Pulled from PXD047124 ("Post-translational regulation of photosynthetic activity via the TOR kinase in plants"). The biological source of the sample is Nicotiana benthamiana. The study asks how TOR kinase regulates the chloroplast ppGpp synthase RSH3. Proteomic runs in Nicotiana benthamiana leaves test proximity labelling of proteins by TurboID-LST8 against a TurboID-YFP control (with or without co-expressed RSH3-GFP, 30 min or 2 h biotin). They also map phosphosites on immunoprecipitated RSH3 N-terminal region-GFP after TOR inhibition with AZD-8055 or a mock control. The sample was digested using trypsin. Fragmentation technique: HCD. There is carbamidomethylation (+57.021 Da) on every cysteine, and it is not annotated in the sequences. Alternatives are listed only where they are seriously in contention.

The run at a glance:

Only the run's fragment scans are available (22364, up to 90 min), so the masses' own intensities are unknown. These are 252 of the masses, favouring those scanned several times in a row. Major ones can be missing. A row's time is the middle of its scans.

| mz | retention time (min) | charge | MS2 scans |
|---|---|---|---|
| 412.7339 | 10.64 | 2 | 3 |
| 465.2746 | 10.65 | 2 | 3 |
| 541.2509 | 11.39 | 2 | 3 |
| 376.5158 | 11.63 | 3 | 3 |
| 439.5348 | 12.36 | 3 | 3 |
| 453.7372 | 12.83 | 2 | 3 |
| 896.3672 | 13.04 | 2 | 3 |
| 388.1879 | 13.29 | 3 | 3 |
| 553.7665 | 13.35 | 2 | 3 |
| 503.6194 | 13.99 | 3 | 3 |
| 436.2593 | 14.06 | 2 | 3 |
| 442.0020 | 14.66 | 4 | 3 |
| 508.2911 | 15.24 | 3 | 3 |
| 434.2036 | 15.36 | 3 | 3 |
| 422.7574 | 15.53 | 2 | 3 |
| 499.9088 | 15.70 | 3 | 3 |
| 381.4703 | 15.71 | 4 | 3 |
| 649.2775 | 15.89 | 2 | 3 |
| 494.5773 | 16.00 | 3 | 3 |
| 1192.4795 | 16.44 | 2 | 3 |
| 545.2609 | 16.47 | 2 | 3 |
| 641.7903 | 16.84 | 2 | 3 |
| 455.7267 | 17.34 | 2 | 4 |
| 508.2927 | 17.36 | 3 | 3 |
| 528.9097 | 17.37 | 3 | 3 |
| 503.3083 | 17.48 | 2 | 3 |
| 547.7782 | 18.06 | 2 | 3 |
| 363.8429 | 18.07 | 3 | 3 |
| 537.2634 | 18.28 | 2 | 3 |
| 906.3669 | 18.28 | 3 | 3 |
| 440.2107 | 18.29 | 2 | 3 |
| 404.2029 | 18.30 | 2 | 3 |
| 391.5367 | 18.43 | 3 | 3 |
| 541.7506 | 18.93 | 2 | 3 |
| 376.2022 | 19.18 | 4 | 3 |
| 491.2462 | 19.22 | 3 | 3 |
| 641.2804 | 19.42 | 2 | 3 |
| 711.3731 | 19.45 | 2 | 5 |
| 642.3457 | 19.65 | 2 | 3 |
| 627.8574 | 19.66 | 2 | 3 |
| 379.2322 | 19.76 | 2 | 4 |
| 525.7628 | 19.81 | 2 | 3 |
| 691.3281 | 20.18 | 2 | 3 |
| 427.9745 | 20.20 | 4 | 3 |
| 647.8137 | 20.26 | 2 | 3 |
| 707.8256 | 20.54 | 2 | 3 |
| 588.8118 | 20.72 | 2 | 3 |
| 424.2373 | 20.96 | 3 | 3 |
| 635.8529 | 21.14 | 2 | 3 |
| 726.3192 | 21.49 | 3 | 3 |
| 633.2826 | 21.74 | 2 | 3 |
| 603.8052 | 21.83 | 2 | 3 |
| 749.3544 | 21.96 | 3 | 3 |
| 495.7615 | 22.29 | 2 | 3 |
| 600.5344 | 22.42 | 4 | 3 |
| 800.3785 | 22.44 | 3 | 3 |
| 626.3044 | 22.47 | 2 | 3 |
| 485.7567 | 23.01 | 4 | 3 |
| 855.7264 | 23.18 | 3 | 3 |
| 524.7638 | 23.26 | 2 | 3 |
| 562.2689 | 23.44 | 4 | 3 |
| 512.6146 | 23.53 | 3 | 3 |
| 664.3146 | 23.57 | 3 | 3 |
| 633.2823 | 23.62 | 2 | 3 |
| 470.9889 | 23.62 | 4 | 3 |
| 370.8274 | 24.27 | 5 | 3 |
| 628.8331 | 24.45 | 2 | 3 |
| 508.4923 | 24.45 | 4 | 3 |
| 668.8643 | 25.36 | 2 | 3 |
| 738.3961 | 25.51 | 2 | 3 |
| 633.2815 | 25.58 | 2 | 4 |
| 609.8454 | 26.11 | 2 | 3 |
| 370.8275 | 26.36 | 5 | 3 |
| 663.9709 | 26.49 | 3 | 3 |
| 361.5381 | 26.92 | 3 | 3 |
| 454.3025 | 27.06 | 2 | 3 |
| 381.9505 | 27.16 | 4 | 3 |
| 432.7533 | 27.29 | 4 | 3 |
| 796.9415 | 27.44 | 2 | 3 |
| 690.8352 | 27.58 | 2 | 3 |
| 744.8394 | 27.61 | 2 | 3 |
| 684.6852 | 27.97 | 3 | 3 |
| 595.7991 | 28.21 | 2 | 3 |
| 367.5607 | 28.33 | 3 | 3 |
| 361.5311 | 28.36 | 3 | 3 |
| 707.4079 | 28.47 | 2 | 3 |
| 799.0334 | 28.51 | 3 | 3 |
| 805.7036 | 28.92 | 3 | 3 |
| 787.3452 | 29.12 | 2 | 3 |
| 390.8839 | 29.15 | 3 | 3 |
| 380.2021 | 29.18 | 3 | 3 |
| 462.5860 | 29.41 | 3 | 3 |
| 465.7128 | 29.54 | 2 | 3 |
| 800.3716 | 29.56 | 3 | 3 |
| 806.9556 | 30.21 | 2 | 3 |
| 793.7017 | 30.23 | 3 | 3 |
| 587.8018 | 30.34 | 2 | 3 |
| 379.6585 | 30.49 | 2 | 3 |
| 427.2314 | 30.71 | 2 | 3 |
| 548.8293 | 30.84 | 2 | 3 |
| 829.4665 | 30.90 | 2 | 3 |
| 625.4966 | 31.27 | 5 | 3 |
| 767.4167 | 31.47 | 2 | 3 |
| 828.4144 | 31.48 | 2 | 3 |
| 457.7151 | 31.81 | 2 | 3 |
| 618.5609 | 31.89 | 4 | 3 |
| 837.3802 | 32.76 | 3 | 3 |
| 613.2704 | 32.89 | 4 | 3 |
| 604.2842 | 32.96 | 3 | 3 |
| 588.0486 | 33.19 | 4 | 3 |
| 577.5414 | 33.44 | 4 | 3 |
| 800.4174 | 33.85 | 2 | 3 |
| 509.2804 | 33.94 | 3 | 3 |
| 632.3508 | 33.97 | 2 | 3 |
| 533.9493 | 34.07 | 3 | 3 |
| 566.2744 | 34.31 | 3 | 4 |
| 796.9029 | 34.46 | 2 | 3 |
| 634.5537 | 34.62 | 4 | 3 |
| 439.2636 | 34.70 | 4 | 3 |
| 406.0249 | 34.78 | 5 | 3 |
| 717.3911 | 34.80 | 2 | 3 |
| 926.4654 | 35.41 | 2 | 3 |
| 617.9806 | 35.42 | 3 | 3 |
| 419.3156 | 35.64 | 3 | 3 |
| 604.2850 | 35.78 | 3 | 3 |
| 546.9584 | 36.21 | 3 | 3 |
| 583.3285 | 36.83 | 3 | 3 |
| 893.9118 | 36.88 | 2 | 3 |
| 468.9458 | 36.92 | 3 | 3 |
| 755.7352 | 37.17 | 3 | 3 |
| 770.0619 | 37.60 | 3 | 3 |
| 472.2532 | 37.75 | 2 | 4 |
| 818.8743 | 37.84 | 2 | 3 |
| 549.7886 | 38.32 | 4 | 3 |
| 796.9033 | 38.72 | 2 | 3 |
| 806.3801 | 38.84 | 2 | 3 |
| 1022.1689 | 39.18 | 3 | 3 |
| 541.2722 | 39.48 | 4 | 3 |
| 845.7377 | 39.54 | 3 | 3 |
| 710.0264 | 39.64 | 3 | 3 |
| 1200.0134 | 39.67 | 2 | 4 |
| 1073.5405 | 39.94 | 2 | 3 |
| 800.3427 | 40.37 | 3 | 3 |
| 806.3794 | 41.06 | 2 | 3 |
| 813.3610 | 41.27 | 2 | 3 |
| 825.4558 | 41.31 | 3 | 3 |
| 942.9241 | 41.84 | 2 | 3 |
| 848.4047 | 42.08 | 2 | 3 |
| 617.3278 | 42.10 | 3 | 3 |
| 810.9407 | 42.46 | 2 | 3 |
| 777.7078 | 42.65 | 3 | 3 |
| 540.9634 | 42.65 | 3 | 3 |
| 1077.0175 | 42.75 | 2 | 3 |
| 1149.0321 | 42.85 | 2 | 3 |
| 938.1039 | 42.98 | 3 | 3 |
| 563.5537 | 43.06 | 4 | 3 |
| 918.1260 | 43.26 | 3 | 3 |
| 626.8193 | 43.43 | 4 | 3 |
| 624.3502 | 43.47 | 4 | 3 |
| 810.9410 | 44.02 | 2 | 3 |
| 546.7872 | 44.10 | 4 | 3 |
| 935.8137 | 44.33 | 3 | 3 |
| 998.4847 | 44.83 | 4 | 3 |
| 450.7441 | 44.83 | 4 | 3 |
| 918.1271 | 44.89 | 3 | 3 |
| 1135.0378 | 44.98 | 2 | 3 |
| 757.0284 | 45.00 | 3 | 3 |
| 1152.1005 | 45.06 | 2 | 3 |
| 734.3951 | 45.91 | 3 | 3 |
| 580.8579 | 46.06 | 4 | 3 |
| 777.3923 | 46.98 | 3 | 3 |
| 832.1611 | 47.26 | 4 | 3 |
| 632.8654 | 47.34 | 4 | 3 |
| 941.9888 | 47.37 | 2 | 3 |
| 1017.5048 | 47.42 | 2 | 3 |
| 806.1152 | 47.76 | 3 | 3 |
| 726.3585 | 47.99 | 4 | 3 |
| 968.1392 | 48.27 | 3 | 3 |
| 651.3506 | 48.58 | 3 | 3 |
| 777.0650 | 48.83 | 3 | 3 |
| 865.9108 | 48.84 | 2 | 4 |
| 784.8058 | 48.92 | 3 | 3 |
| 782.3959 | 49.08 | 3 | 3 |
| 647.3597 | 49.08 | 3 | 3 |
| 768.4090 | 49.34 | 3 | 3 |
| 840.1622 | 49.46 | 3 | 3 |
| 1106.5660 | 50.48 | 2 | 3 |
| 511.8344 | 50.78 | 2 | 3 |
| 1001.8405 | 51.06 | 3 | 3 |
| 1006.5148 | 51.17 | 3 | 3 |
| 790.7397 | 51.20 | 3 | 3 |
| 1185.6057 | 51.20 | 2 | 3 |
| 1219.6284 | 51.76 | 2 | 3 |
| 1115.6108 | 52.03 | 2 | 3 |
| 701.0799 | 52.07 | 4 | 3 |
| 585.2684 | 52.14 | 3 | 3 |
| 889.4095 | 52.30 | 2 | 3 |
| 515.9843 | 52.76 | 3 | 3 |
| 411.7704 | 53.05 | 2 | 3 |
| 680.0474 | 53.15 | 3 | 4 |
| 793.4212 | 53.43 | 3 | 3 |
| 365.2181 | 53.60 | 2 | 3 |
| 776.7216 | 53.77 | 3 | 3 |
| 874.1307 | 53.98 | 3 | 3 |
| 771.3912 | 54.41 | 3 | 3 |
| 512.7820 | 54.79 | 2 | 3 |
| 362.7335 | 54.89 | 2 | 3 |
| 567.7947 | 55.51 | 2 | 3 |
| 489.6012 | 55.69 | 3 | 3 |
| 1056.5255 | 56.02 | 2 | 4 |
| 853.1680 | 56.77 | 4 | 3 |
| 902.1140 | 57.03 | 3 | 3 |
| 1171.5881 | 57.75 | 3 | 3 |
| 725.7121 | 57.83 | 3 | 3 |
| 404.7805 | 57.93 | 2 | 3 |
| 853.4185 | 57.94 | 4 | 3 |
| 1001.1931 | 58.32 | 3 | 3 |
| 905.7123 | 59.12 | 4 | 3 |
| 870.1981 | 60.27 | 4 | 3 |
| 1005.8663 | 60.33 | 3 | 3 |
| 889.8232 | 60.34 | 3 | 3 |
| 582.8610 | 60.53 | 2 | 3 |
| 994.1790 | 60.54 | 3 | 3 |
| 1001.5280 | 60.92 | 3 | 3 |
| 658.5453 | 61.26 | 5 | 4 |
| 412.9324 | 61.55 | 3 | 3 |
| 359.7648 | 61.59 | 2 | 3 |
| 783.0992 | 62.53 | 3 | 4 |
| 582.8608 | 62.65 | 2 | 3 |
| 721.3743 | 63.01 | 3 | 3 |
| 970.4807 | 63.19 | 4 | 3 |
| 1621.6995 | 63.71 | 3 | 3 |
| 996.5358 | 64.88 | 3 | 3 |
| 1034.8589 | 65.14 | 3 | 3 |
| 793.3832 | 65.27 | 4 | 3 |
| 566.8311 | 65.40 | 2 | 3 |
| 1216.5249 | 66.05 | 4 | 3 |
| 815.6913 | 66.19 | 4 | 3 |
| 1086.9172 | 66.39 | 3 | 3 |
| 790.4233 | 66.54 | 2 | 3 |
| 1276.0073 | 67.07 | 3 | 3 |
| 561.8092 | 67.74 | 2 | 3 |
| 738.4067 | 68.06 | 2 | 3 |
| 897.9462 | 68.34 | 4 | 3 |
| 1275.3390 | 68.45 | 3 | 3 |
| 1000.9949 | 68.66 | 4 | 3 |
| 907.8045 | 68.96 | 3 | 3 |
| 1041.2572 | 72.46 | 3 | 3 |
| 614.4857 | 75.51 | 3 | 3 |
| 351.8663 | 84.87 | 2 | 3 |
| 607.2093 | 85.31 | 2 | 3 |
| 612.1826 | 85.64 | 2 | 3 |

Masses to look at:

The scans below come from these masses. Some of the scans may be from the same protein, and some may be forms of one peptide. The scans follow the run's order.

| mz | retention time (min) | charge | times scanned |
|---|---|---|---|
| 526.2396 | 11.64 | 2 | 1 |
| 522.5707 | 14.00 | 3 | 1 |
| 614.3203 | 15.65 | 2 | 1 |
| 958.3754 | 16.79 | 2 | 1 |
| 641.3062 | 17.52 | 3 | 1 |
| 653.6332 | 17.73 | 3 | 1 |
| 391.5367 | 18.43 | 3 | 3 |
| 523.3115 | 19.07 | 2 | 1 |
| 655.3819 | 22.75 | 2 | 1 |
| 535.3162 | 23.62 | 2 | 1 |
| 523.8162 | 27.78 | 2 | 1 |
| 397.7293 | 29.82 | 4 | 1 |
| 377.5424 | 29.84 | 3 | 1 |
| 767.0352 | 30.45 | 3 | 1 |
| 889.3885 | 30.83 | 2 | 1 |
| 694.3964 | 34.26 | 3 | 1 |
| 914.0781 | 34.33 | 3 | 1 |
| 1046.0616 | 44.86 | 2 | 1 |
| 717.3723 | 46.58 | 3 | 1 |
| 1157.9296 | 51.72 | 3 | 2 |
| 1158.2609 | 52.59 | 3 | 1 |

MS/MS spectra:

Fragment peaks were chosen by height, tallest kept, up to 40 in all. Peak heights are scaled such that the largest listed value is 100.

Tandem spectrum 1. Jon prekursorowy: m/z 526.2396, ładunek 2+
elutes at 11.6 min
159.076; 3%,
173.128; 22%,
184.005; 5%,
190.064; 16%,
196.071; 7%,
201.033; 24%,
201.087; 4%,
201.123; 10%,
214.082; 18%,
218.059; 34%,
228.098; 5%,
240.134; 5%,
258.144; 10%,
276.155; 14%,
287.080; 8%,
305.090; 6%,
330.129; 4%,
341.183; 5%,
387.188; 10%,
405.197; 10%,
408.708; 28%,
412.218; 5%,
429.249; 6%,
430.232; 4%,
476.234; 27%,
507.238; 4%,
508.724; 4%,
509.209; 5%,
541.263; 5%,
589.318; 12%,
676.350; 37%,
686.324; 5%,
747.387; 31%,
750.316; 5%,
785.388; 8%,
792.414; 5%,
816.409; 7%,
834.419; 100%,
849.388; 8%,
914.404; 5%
Shortlist: unknown

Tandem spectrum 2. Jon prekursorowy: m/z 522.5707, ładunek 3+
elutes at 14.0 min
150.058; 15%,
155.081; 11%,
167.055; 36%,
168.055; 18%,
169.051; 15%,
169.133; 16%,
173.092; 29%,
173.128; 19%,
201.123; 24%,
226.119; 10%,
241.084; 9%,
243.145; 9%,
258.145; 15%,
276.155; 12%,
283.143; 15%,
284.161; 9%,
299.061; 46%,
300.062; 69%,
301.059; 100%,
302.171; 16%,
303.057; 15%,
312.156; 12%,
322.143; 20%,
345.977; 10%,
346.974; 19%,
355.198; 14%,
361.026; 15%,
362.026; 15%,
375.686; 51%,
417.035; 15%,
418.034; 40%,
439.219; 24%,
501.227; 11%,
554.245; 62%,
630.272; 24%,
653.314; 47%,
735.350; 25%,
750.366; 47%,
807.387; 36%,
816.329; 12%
Shortlist:
#1 NKEEEEGPVDYEK (firm, 99%)
From: Abscisic stress-ripening protein 2 (LOC104229871, A0A1U7WUB5, Nicotiana sylvestris)
Assignments: 276.155 is y2 +EK; 439.219 is y3 +Y; 554.245 is y4 +D; 653.314 is y5 +V; 750.366 is y6 +P; 375.686 is y6(2+); 807.387 is y7 +G; 243.145 is b2 +NK; 501.227 is b4 +EE; 630.272 is b5 +E; 816.329 is b7 +EG; 258.145 is y2-H2O; 226.119 is b2-NH3; 312.156 is int(PVD)

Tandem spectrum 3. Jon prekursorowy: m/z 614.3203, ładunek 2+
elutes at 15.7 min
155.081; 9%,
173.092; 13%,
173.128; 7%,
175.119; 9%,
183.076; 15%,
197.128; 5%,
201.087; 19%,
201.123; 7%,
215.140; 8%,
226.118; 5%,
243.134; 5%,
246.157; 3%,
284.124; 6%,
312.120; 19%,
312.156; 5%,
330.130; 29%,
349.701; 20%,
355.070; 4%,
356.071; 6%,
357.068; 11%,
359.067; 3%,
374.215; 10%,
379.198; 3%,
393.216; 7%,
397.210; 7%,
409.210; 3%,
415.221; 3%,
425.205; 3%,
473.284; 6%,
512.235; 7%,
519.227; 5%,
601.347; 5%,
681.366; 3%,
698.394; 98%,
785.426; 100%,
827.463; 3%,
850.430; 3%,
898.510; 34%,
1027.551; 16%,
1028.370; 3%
Shortlist:
#1 EAEISPQVQAR (firm, 99%)
From: Uncharacterized protein LOC104215169 (LOC104215169, A0A1U7VMX9, Nicotiana sylvestris)
Assignments: 175.119 is y1 +R; 246.157 is y2 +A; 374.215 is y3 +Q; 473.284 is y4 +V; 601.347 is y5 +Q; 698.394 is y6 +P; 349.701 is y6(2+); 785.426 is y7 +S; 393.216 is y7(2+); 898.510 is y8 +I; 1027.551 is y9 +E; 201.087 is b2 +EA; 330.130 is b3 +E; 681.366 is y6-NH3; 183.076 is b2-H2O; 312.120 is b3-H2O; 425.205 is b4-H2O; 512.235 is b5-H2O; 173.092 is a2; 173.128 is int(IS-CO); 201.123 is int(IS); 215.140 is int(EI-CO); 226.118 is int(PQ); 243.134 is int(EI)

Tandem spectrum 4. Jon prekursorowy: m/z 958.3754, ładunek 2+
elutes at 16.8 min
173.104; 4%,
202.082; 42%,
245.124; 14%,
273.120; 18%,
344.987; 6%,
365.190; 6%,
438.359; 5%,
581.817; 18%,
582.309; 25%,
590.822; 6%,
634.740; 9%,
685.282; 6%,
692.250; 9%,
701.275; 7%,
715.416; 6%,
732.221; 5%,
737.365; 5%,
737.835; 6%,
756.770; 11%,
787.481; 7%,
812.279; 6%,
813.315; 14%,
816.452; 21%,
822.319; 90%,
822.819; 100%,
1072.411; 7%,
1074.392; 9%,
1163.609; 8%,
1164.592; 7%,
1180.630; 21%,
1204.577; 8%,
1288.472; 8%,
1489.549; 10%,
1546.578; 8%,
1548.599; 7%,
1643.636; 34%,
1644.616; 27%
Shortlist:
#1 SGGAPGGGSSEEEEDGHDEL (good, 90%)
From: Luminal-binding protein (LOC104248209, A0A1U7YF44, Nicotiana sylvestris)
Assignments: 685.282 is y6; 1072.411 is y9 +EEE; 1288.472 is y11 +SE; 1489.549 is y14 +GGS; 1546.578 is y15 +G; 1643.636 is y16 +P; 822.319 is y16(2+); 202.082 is b3 +SGG; 273.120 is b4 +A; 813.315 is y16-H2O(2+); 245.124 is a4; 822.819 is y16(2+) M+1

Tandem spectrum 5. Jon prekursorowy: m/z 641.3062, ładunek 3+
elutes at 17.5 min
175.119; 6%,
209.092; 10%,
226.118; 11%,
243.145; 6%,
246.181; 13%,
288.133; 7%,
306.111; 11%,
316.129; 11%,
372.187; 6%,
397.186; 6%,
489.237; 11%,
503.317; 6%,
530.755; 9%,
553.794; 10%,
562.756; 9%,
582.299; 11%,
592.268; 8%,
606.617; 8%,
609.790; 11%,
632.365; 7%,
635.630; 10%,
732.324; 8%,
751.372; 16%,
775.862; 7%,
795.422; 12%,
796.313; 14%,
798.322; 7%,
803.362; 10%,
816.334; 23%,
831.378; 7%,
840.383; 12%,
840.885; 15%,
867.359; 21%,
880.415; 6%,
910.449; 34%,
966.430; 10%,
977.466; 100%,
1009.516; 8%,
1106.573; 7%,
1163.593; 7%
Relative to scan 2, the neutral mass is about 356.21 Da heavier. The peaks in common include that scan's b2 and b7. Moved by the same mass: scan 2's y2 to 632.365 (y5 here), y3 to 795.422 (y6 here), y4 to 910.449 (y7 here), y5 to 1009.516 (y8 here), y6 to 1106.573 (y9 here).
Shortlist:
#1 NKEEEEGPVDYEKEVK (firm, 99%)
From: Abscisic stress-ripening protein 2 (LOC104229871, A0A1U7WUB5, Nicotiana sylvestris)
Assignments: 246.181 is y2 +VK; 503.317 is y4 +KE; 632.365 is y5 +E; 795.422 is y6 +Y; 910.449 is y7 +D; 1009.516 is y8 +V; 1106.573 is y9 +P; 553.794 is y9(2+); 1163.593 is y10 +G; 582.299 is y10(2+); 775.862 is y13(2+) +EEE; 840.383 is y14(2+) +E; 243.145 is b2 +NK; 372.187 is b3 +E; 816.334 is b7; 831.378 is y14-H2O(2+); 226.118 is b2-NH3; 798.322 is b7-H2O; 635.630 is precursor-NH3(3+); 840.885 is y14(2+) M+1
Probable second peptide in the scan: SAM[+15.9949]PEGYVQER/2 at m/z 641.79, with 175.119 is y1; 306.111 is b3; 751.372 is y6; 880.415 is y7; 977.466 is y8

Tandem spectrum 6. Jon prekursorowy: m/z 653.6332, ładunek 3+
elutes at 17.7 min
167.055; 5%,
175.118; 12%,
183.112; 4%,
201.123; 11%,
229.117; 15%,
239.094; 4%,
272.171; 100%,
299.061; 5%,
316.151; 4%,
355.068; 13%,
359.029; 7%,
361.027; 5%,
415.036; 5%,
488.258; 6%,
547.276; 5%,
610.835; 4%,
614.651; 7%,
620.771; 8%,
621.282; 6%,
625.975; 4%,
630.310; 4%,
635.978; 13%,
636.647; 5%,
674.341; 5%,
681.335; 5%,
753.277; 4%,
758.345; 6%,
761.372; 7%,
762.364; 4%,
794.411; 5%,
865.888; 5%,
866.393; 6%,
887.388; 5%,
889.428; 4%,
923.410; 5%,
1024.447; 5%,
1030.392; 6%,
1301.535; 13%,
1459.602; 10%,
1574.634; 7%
Shortlist:
#1 IDSAGTINYHEGNEADPR (firm, 99%)
From: acid phosphatase (LOC104238243, A0A1U7XWJ3, Nicotiana sylvestris)
Assignments: 175.118 is y1 +R; 272.171 is y2 +P; 758.345 is y7; 887.388 is y8 +E; 1024.447 is y9 +H; 1301.535 is y11 +NY; 865.888 is y16(2+); 923.410 is y17(2+) +D; 229.117 is b2 +ID; 316.151 is b3 +S; 620.771 is b12-H2O(2+); 621.282 is b12-NH3(2+); 201.123 is a2; 866.393 is y16(2+) M+1

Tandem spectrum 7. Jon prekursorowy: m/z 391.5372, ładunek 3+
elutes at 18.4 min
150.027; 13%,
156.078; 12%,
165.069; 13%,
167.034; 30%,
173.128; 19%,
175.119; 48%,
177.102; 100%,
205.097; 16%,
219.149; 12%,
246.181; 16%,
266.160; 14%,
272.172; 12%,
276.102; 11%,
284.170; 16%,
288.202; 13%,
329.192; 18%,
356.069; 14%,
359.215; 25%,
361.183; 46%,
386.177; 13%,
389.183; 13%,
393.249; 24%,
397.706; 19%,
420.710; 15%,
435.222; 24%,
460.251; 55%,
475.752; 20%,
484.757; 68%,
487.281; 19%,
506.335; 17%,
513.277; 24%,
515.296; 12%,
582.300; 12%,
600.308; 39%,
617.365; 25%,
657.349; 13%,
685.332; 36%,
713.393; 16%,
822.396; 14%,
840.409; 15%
Shortlist: no reliable match

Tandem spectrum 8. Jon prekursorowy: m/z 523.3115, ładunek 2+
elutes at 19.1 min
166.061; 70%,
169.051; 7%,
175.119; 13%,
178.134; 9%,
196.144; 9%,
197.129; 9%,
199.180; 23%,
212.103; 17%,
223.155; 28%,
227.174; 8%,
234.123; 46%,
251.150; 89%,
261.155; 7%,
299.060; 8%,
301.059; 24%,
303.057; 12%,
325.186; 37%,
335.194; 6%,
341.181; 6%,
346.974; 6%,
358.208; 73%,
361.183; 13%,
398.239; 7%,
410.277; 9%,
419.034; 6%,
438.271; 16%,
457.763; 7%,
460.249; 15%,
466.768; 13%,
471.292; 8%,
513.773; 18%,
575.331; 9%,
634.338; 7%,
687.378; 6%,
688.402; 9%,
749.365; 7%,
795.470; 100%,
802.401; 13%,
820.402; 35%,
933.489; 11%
Shortlist:
#1 IHPNLLPNK (firm, 99%)
From: Histone H2A (LOC104229669, A0A1U7WPZ6, Nicotiana sylvestris)
Assignments: 261.155 is y2 +NK; 358.208 is y3 +P; 471.292 is y4 +L; 795.470 is y7 +PNL; 398.239 is y7(2+); 466.768 is y8(2+) +H; 251.150 is b2 +IH; 575.331 is b5 +PNL; 341.181 is y3-NH3; 223.155 is a2; 199.180 is int(LL-CO); 212.103 is int(PN); 227.174 is int(LL); 325.186 is int(PNL); 438.271 is int(PNLL)

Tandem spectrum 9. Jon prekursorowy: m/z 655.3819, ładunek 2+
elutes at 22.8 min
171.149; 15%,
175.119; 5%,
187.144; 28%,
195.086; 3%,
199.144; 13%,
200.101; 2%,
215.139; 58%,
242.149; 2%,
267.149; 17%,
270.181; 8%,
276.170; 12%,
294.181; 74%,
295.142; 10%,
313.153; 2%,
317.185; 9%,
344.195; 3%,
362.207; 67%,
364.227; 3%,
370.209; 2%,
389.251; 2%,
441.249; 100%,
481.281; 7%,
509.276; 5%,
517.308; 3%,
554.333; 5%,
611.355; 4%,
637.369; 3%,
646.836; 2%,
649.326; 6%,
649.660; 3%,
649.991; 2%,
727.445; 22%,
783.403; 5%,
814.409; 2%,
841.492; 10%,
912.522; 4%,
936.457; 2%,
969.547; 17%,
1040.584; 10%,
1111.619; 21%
Shortlist:
#1 VVAAGANPIQITR (firm, 99%)
From: RuBisCO large subunit-binding protein subunit beta, chloroplastic-like (LOC104240245, A0A1U7XUK7, Nicotiana sylvestris)
Assignments: 175.119 is y1 +R; 276.170 is y2 +T; 389.251 is y3 +I; 517.308 is y4 +Q; 727.445 is y6 +PI; 364.227 is y6(2+); 841.492 is y7 +N; 912.522 is y8 +A; 969.547 is y9 +G; 1040.584 is y10 +A; 1111.619 is y11 +A; 199.144 is b2 +VV; 270.181 is b3 +A; 171.149 is a2; 200.101 is int(AAG); 242.149 is int(VAA)

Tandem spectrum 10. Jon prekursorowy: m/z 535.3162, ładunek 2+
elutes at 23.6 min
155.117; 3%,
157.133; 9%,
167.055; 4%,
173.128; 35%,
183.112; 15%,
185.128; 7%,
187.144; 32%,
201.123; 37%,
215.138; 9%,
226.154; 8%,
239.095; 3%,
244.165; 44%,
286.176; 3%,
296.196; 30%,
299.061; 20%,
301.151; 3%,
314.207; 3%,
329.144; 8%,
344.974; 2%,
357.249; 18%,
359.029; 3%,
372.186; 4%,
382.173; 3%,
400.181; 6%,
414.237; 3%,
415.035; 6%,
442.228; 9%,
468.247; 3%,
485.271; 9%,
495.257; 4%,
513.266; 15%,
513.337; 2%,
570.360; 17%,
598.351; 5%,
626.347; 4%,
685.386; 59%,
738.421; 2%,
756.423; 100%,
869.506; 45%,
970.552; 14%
Shortlist:
#1 VTIAN[+0.9840]GGVLPK (firm, 99%)
From: Histone H2A (LOC104229669, A0A1U7WPZ6, Nicotiana sylvestris)
Assignments: 244.165 is y2 +PK; 357.249 is y3 +L; 513.337 is y5 +GV; 570.360 is y6 +G; 685.386 is y7 +N[+0.9840]; 756.423 is y8 +A; 869.506 is y9 +I; 970.552 is y10 +T; 201.123 is b2 +VT; 314.207 is b3 +I; 226.154 is y2-H2O; 183.112 is b2-H2O; 296.196 is b3-H2O; 173.128 is a2; 157.133 is int(IA-CO); 185.128 is int(IA); 187.144 is int(TI-CO); 215.138 is int(TI); 286.176 is int(TIA); 329.144 is int(N[+0.9840]GGV)

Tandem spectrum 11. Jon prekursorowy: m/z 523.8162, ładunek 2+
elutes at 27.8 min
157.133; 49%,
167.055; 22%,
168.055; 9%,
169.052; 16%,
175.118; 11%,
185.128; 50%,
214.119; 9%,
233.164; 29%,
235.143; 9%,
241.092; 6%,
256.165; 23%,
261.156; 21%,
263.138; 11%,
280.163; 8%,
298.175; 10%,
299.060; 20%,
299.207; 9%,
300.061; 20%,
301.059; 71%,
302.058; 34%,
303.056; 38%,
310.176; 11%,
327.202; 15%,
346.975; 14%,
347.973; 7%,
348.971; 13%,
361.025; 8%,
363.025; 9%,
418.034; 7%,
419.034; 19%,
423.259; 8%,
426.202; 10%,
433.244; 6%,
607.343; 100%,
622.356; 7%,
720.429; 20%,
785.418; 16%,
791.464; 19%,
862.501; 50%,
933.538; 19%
Shortlist:
#1 LAAAIPSLYK (firm, 99%)
From: Expansin-like A2 (LOC104219177, A0A1U7W0E6, Nicotiana sylvestris)
Assignments: 310.176 is y2 +YK; 423.259 is y3 +L; 607.343 is y5 +PS; 720.429 is y6 +I; 791.464 is y7 +A; 862.501 is y8 +A; 933.538 is y9 +A; 185.128 is b2 +LA; 256.165 is b3 +A; 327.202 is b4 +A; 157.133 is a2; 299.207 is a4; 214.119 is int(AAA); 280.163 is int(IPS-H2O); 298.175 is int(IPS)

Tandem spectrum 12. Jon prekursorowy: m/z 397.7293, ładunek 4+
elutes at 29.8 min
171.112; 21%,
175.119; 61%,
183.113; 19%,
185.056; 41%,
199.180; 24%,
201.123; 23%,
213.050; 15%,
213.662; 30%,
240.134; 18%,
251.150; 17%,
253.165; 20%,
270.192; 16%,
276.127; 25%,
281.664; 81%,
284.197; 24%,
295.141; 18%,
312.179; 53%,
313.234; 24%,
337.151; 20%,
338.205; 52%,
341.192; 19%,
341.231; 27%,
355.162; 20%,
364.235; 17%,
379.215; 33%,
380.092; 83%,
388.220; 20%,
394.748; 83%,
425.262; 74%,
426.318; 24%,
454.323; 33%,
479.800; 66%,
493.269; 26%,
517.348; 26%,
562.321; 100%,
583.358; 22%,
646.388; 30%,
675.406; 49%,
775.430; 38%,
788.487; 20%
Shortlist:
#1 IRALEEVEELRTK as its M+2 isotope (firm, 99%)
From: RNA-binding protein Luc7-like 2 isoform X1 (LOC104233701, A0A1U7X6Y9, Nicotiana sylvestris)
Assignments: 517.348 is y4; 646.388 is y5 +E; 775.430 is y6 +E; 388.220 is y6(2+); 270.192 is b2 +IR; 341.231 is b3 +A; 583.358 is b5 +LE; 379.215 is y6-H2O(2+); 493.269 is y8-H2O(2+); 253.165 is b2-NH3; 313.234 is a3

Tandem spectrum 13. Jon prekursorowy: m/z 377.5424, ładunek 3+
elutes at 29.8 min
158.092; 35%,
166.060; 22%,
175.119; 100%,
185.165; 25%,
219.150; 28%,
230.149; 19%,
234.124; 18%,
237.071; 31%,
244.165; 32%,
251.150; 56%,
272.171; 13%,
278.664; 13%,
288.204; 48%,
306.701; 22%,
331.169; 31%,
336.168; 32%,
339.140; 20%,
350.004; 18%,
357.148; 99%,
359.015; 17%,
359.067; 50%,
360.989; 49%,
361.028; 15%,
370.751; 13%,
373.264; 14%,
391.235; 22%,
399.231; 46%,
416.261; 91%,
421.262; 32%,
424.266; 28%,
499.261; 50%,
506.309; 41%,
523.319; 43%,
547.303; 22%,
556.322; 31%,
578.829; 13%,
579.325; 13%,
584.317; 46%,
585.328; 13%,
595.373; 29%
Shortlist:
#1 LHLGYMQIR (firm, 99%)
From: RNA-binding protein Luc7-like 2 isoform X1 (LOC104233701, A0A1U7X6Y9, Nicotiana sylvestris)
Assignments: 175.119 is y1 +R; 288.204 is y2 +I; 416.261 is y3 +Q; 547.303 is y4 +M; 251.150 is b2 +LH; 421.262 is b4 +LG; 584.317 is b5 +Y; 158.092 is y1-NH3; 399.231 is y3-NH3; 556.322 is a5

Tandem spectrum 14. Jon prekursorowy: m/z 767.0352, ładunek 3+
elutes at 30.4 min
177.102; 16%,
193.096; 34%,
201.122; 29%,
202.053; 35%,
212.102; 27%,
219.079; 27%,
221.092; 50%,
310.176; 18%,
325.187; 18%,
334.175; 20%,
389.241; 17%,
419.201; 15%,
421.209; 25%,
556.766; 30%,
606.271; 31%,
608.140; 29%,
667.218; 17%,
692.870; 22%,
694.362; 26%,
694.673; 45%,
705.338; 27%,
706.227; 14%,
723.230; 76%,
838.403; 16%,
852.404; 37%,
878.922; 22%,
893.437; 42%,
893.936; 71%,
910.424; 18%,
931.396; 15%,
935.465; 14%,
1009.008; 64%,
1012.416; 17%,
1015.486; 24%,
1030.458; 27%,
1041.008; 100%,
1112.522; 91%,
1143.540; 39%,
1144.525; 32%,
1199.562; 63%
Shortlist:
#1 AM[+15.9949]PNILM[+15.9949]FRPADGNETAGAYK (tentative, 40%)
From: transketolase (LOC104230044, A0A1U7WM95, Nicotiana sylvestris), if the peptide is right
Assignments: 310.176 is y2 +YK; 910.424 is y9; 878.922 is y16(2+); 935.465 is y17(2+) +I; 1041.008 is y19(2+) +PN; 219.079 is b2 +AM[+15.9949]; 421.209 is y4-NH3; 1009.008 is y19-CH4SO(2+)

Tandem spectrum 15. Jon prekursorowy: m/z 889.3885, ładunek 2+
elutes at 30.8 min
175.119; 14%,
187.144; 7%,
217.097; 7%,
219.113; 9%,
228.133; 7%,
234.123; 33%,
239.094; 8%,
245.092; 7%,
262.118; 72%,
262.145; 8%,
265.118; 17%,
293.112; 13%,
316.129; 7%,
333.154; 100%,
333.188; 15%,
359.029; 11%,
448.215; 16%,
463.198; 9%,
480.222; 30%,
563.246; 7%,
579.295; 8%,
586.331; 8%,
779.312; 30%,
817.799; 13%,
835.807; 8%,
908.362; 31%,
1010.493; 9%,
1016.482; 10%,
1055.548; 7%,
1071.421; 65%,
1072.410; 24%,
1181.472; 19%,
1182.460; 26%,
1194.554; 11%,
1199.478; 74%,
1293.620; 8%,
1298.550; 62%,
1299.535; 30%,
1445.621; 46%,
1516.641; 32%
Shortlist:
#1 NFAFVQYESEDDASR (firm, 99%)
From: Serine/arginine-rich splicing factor RS41-like isoform X1 (LOC104214747, A0A1U7V8P4, Nicotiana sylvestris)
Assignments: 175.119 is y1 +R; 333.188 is y3 +AS; 448.215 is y4 +D; 563.246 is y5 +D; 779.312 is y7 +SE; 908.362 is y8 +E; 1071.421 is y9 +Y; 1199.478 is y10 +Q; 1298.550 is y11 +V; 1445.621 is y12 +F; 262.118 is b2 +NF; 333.154 is b3 +A; 480.222 is b4 +F; 579.295 is b5 +V; 1516.641 is b13; 1181.472 is y10-H2O; 1182.460 is y10-NH3; 245.092 is b2-NH3; 316.129 is b3-NH3; 463.198 is b4-NH3; 234.123 is a2; 219.113 is int(FA); 228.133 is int(VQ); 265.118 is int(YE-CO); 293.112 is int(YE)

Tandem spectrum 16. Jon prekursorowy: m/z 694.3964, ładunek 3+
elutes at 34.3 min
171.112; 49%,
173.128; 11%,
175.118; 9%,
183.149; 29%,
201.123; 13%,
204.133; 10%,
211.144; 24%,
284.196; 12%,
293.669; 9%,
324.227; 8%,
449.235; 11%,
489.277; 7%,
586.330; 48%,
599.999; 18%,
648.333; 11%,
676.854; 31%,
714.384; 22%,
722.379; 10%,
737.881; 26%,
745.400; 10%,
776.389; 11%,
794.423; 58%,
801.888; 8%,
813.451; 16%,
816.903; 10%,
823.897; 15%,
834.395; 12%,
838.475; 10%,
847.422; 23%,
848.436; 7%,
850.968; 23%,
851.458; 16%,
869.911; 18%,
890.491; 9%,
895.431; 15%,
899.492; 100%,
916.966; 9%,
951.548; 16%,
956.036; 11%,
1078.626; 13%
Shortlist:
#1 AVLPIISGRDVIAQAQSGTGK (firm, 99%)
From: RNA helicase (LOC104214871, A0A1U7VDB3, Nicotiana sylvestris)
Assignments: 204.133 is y2 +GK; 449.235 is y5 +SGT; 648.333 is y7 +AQ; 776.389 is y8 +Q; 847.422 is y9 +A; 737.881 is y15(2+); 794.423 is y16(2+) +I; 850.968 is y17(2+) +I; 899.492 is y18(2+) +P; 599.999 is y18(3+); 956.036 is y19(2+) +L; 171.112 is b2 +AV; 284.196 is b3 +L; 890.491 is y18-H2O(2+); 173.128 is int(IS-CO); 183.149 is int(LP-CO); 201.123 is int(IS); 211.144 is int(LP); 324.227 is int(LPI)

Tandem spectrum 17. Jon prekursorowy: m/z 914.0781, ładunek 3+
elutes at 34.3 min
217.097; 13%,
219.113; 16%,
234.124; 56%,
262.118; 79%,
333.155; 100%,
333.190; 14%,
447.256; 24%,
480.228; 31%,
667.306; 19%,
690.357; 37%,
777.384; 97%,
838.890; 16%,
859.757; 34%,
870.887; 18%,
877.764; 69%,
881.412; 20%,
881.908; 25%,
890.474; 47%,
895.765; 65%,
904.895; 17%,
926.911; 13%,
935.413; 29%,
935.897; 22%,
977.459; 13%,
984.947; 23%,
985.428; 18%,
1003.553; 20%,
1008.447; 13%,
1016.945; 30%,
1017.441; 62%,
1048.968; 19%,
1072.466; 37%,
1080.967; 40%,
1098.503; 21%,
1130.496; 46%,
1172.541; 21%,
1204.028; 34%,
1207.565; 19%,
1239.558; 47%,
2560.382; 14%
Shortlist:
#1 NFAFVQYESEDDASRALEATNM[+15.9949]SK as its M+1 isotope (good, 90%)
From: Serine/arginine-rich splicing factor RS41-like isoform X1 (LOC104214747, A0A1U7V8P4, Nicotiana sylvestris)
Assignments: 667.306 is y6; 870.887 is y16(2+); 935.413 is y17(2+) +E; 1016.945 is y18(2+) +Y; 1080.967 is y19(2+) +Q; 1130.496 is y20(2+) +V; 1204.028 is y21(2+) +F; 1239.558 is y22(2+) +A; 262.118 is b2 +NF; 333.155 is b3 +A; 480.228 is b4 +F; 1072.466 is b19(2+); 838.890 is y16-CH4SO(2+); 926.911 is y17-NH3(2+); 984.947 is y18-CH4SO(2+); 1008.447 is y18-NH3(2+); 1048.968 is y19-CH4SO(2+); 1098.503 is y20-CH4SO(2+); 234.124 is a2; 219.113 is int(FA); 1017.441 is y18(2+) M+1

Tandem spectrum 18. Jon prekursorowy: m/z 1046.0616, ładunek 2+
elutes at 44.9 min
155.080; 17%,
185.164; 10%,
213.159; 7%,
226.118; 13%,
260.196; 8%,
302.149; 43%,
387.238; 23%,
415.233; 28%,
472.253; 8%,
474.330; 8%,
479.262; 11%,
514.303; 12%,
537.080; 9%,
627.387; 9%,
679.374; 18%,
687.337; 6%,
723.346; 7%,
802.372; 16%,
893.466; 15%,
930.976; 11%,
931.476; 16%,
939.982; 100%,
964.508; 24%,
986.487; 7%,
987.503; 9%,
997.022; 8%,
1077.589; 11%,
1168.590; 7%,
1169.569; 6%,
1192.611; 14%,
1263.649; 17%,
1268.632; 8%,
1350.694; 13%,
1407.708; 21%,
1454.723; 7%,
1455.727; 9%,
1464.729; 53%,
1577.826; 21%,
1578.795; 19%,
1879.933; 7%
Shortlist:
#1 VLPGFLGGSADLASSNMTLLK (firm, 99%)
From: a variant or close relative of transketolase (LOC104230044, A0A1U7WM95, Nicotiana sylvestris)
Assignments: 260.196 is y2 +LK; 474.330 is y4 +TL; 893.466 is y8; 964.508 is y9 +A; 1077.589 is y10 +L; 1192.611 is y11 +D; 1263.649 is y12 +A; 1350.694 is y13 +S; 1407.708 is y14 +G; 1464.729 is y15 +G; 1577.826 is y16 +L; 939.982 is y19(2+) +PGF; 213.159 is b2 +VL; 514.303 is b5 +PGF; 627.387 is b6 +L; 930.976 is y19-H2O(2+); 931.476 is y19-NH3(2+); 987.503 is y20-H2O(2+); 185.164 is a2; 155.080 is int(PG); 302.149 is int(PGF); 415.233 is int(LPGF); 472.253 is int(PGFLG)

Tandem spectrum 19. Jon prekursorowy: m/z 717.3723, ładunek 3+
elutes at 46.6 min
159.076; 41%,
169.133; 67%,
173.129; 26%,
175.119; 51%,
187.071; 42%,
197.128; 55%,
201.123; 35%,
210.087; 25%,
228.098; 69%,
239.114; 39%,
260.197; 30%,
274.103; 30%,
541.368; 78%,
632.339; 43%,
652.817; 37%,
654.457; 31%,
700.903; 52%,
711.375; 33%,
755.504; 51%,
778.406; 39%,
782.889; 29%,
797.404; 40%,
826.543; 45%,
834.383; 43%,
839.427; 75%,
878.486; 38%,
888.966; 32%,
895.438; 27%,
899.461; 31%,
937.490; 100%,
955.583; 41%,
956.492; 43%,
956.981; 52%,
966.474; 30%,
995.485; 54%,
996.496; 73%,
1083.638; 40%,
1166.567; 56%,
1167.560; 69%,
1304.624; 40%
Shortlist:
#1 DAGYETMTVVQEATLPAILK (good, 90%)
From: ATP-dependent RNA helicase (LOC104209998, A0A1U7V4C9, Nicotiana sylvestris)
Assignments: 260.197 is y2 +LK; 541.368 is y5 +PAI; 654.457 is y6 +L; 755.504 is y7 +T; 826.543 is y8 +A; 955.583 is y9 +E; 1083.638 is y10 +Q; 187.071 is b2 +DA; 159.076 is a2; 711.375 is precursor-H2O(3+)

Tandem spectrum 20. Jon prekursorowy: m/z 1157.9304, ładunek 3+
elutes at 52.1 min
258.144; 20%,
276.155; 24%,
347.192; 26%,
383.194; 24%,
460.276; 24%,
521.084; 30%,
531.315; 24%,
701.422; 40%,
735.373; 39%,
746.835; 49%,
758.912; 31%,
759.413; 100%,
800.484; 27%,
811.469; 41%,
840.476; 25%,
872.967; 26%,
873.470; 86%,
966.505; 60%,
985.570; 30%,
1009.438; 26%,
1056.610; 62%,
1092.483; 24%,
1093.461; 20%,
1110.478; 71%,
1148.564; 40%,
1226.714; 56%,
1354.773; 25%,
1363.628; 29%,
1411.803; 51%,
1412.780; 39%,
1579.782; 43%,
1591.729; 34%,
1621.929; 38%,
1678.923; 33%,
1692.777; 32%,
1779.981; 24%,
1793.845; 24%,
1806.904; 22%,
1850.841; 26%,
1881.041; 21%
Shortlist:
#1 TPGHPENFETPGVEVTTGPLGQGIANAVGLALAEK (firm, 99%)
From: transketolase (LOC104230044, A0A1U7WM95, Nicotiana sylvestris)
Assignments: 276.155 is y2 +EK; 347.192 is y3 +A; 460.276 is y4 +L; 531.315 is y5 +A; 701.422 is y7 +GL; 800.484 is y8 +V; 985.570 is y10 +NA; 1056.610 is y11 +A; 1226.714 is y13 +GI; 1354.773 is y14 +Q; 1411.803 is y15 +G; 1621.929 is y17 +PL; 811.469 is y17(2+); 1678.923 is y18 +G; 1779.981 is y19 +T; 1881.041 is y20 +T; 1009.438 is b9; 1110.478 is b10 +T; 1363.628 is b13 +PGV; 746.835 is b14(2+) +E; 1591.729 is b15 +V; 1692.777 is b16 +T; 1793.845 is b17 +T; 1850.841 is b18 +G; 258.144 is y2-H2O; 1092.483 is b10-H2O; 1093.461 is b10-NH3; 383.194 is int(PGVE)

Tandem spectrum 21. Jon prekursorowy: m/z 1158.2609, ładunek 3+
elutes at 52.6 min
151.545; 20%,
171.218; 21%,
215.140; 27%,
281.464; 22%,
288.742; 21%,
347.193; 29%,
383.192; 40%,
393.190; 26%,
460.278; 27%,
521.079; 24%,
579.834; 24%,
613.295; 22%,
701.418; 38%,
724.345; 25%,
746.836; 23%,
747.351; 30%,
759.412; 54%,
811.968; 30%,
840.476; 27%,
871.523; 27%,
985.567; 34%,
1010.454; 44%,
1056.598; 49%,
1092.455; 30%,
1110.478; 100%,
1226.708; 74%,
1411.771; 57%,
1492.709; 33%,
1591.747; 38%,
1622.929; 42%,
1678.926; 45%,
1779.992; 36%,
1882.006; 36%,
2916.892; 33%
Shortlist:
#1 TPGHPENFETPGVEVTTGPLGQGIANAVGLALAEK as its M+1 isotope (fair, 80%)
From: transketolase (LOC104230044, A0A1U7WM95, Nicotiana sylvestris), if the peptide is right
Assignments: 347.193 is y3 +AEK; 460.278 is y4 +L; 701.418 is y7 +GLA; 871.523 is y9 +AV; 985.567 is y10 +N; 1056.598 is y11 +A; 1226.708 is y13 +GI; 1411.771 is y15 +GQ; 1678.926 is y18 +GPL; 1779.992 is y19 +T; 393.190 is b4; 1110.478 is b10; 746.836 is b14(2+); 1591.747 is b15 +V; 1092.455 is b10-H2O; 383.192 is int(PGVE)

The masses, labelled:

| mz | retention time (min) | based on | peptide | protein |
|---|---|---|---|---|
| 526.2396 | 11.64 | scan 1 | no label | - |
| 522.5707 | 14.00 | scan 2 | NKEEEEGPVDYEK | Abscisic stress-ripening protein 2 (A0A1U7WUB5) |
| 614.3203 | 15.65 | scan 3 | EAEISPQVQAR | Uncharacterized protein LOC104215169 (A0A1U7VMX9) |
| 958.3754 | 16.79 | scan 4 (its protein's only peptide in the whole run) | SGGAPGGGSSEEEEDGHDEL | Luminal-binding protein (A0A1U7YF44) (rests on one peptide) |
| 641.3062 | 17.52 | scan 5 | NKEEEEGPVDYEKEVK | Abscisic stress-ripening protein 2 (A0A1U7WUB5) |
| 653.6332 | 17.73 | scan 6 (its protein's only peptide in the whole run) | IDSAGTINYHEGNEADPR | acid phosphatase (A0A1U7XWJ3) (rests on one peptide) |
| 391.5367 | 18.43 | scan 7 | no label | - |
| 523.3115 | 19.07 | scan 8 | IHPNLLPNK | Histone H2A (A0A1U7WPZ6) |
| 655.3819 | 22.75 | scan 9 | VVAAGANPIQITR | RuBisCO large subunit-binding protein subunit beta, chloroplastic-like (A0A1U7XUK7) |
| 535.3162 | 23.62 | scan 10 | VTIAN[+0.9840]GGVLPK | Histone H2A (A0A1U7WPZ6) |
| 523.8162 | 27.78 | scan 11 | LAAAIPSLYK | Expansin-like A2 (A0A1U7W0E6) |
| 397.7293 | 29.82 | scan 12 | IRALEEVEELRTK as its M+2 isotope | RNA-binding protein Luc7-like 2 isoform X1 (A0A1U7X6Y9) |
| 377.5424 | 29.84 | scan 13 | LHLGYMQIR | RNA-binding protein Luc7-like 2 isoform X1 (A0A1U7X6Y9) |
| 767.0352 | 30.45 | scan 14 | AM[+15.9949]PNILM[+15.9949]FRPADGNETAGAYK (only a guess) | transketolase (A0A1U7WM95), if the peptide is right |
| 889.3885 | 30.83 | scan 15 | NFAFVQYESEDDASR | Serine/arginine-rich splicing factor RS41-like isoform X1 (A0A1U7V8P4) |
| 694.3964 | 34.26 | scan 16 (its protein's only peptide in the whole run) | AVLPIISGRDVIAQAQSGTGK | RNA helicase (A0A1U7VDB3) (rests on one peptide) |
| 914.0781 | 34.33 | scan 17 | NFAFVQYESEDDASRALEATNM[+15.9949]SK as its M+1 isotope | Serine/arginine-rich splicing factor RS41-like isoform X1 (A0A1U7V8P4) |
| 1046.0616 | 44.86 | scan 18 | VLPGFLGGSADLASSNMTLLK | a variant or close relative of transketolase (A0A1U7WM95) |
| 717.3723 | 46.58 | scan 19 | DAGYETMTVVQEATLPAILK | ATP-dependent RNA helicase (A0A1U7V4C9) |
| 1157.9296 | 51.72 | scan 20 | TPGHPENFETPGVEVTTGPLGQGIANAVGLALAEK | transketolase (A0A1U7WM95) |
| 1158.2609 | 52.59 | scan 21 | TPGHPENFETPGVEVTTGPLGQGIANAVGLALAEK as its M+1 isotope (uncertain) | transketolase (A0A1U7WM95), if the peptide is right |

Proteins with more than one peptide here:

- Scans 2 and 5: 2 peptides of Abscisic stress-ripening protein 2 (LOC104229871, A0A1U7WUB5, Nicotiana sylvestris). These scans cover residues 14-29 of its 110 residues.
- Scans 8 and 10: 2 peptides of Histone H2A (LOC104229669, A0A1U7WPZ6, Nicotiana sylvestris). These scans cover residues 108-127 of its 142 residues.
- Scans 12 and 13: 2 peptides of RNA-binding protein Luc7-like 2 isoform X1 (LOC104233701, A0A1U7X6Y9, Nicotiana sylvestris). These scans cover residues 154-166 and 296-304 of its 404 residues.
- Scans 15 and 17: 2 peptides of Serine/arginine-rich splicing factor RS41-like isoform X1 (LOC104214747, A0A1U7V8P4, Nicotiana sylvestris). These scans cover residues 131-154 of its 252 residues.
- Scans 18 and 20: 2 peptides of transketolase (LOC104230044, A0A1U7WM95, Nicotiana sylvestris) or of its close relatives. Scans 14 and 21 may belong here too.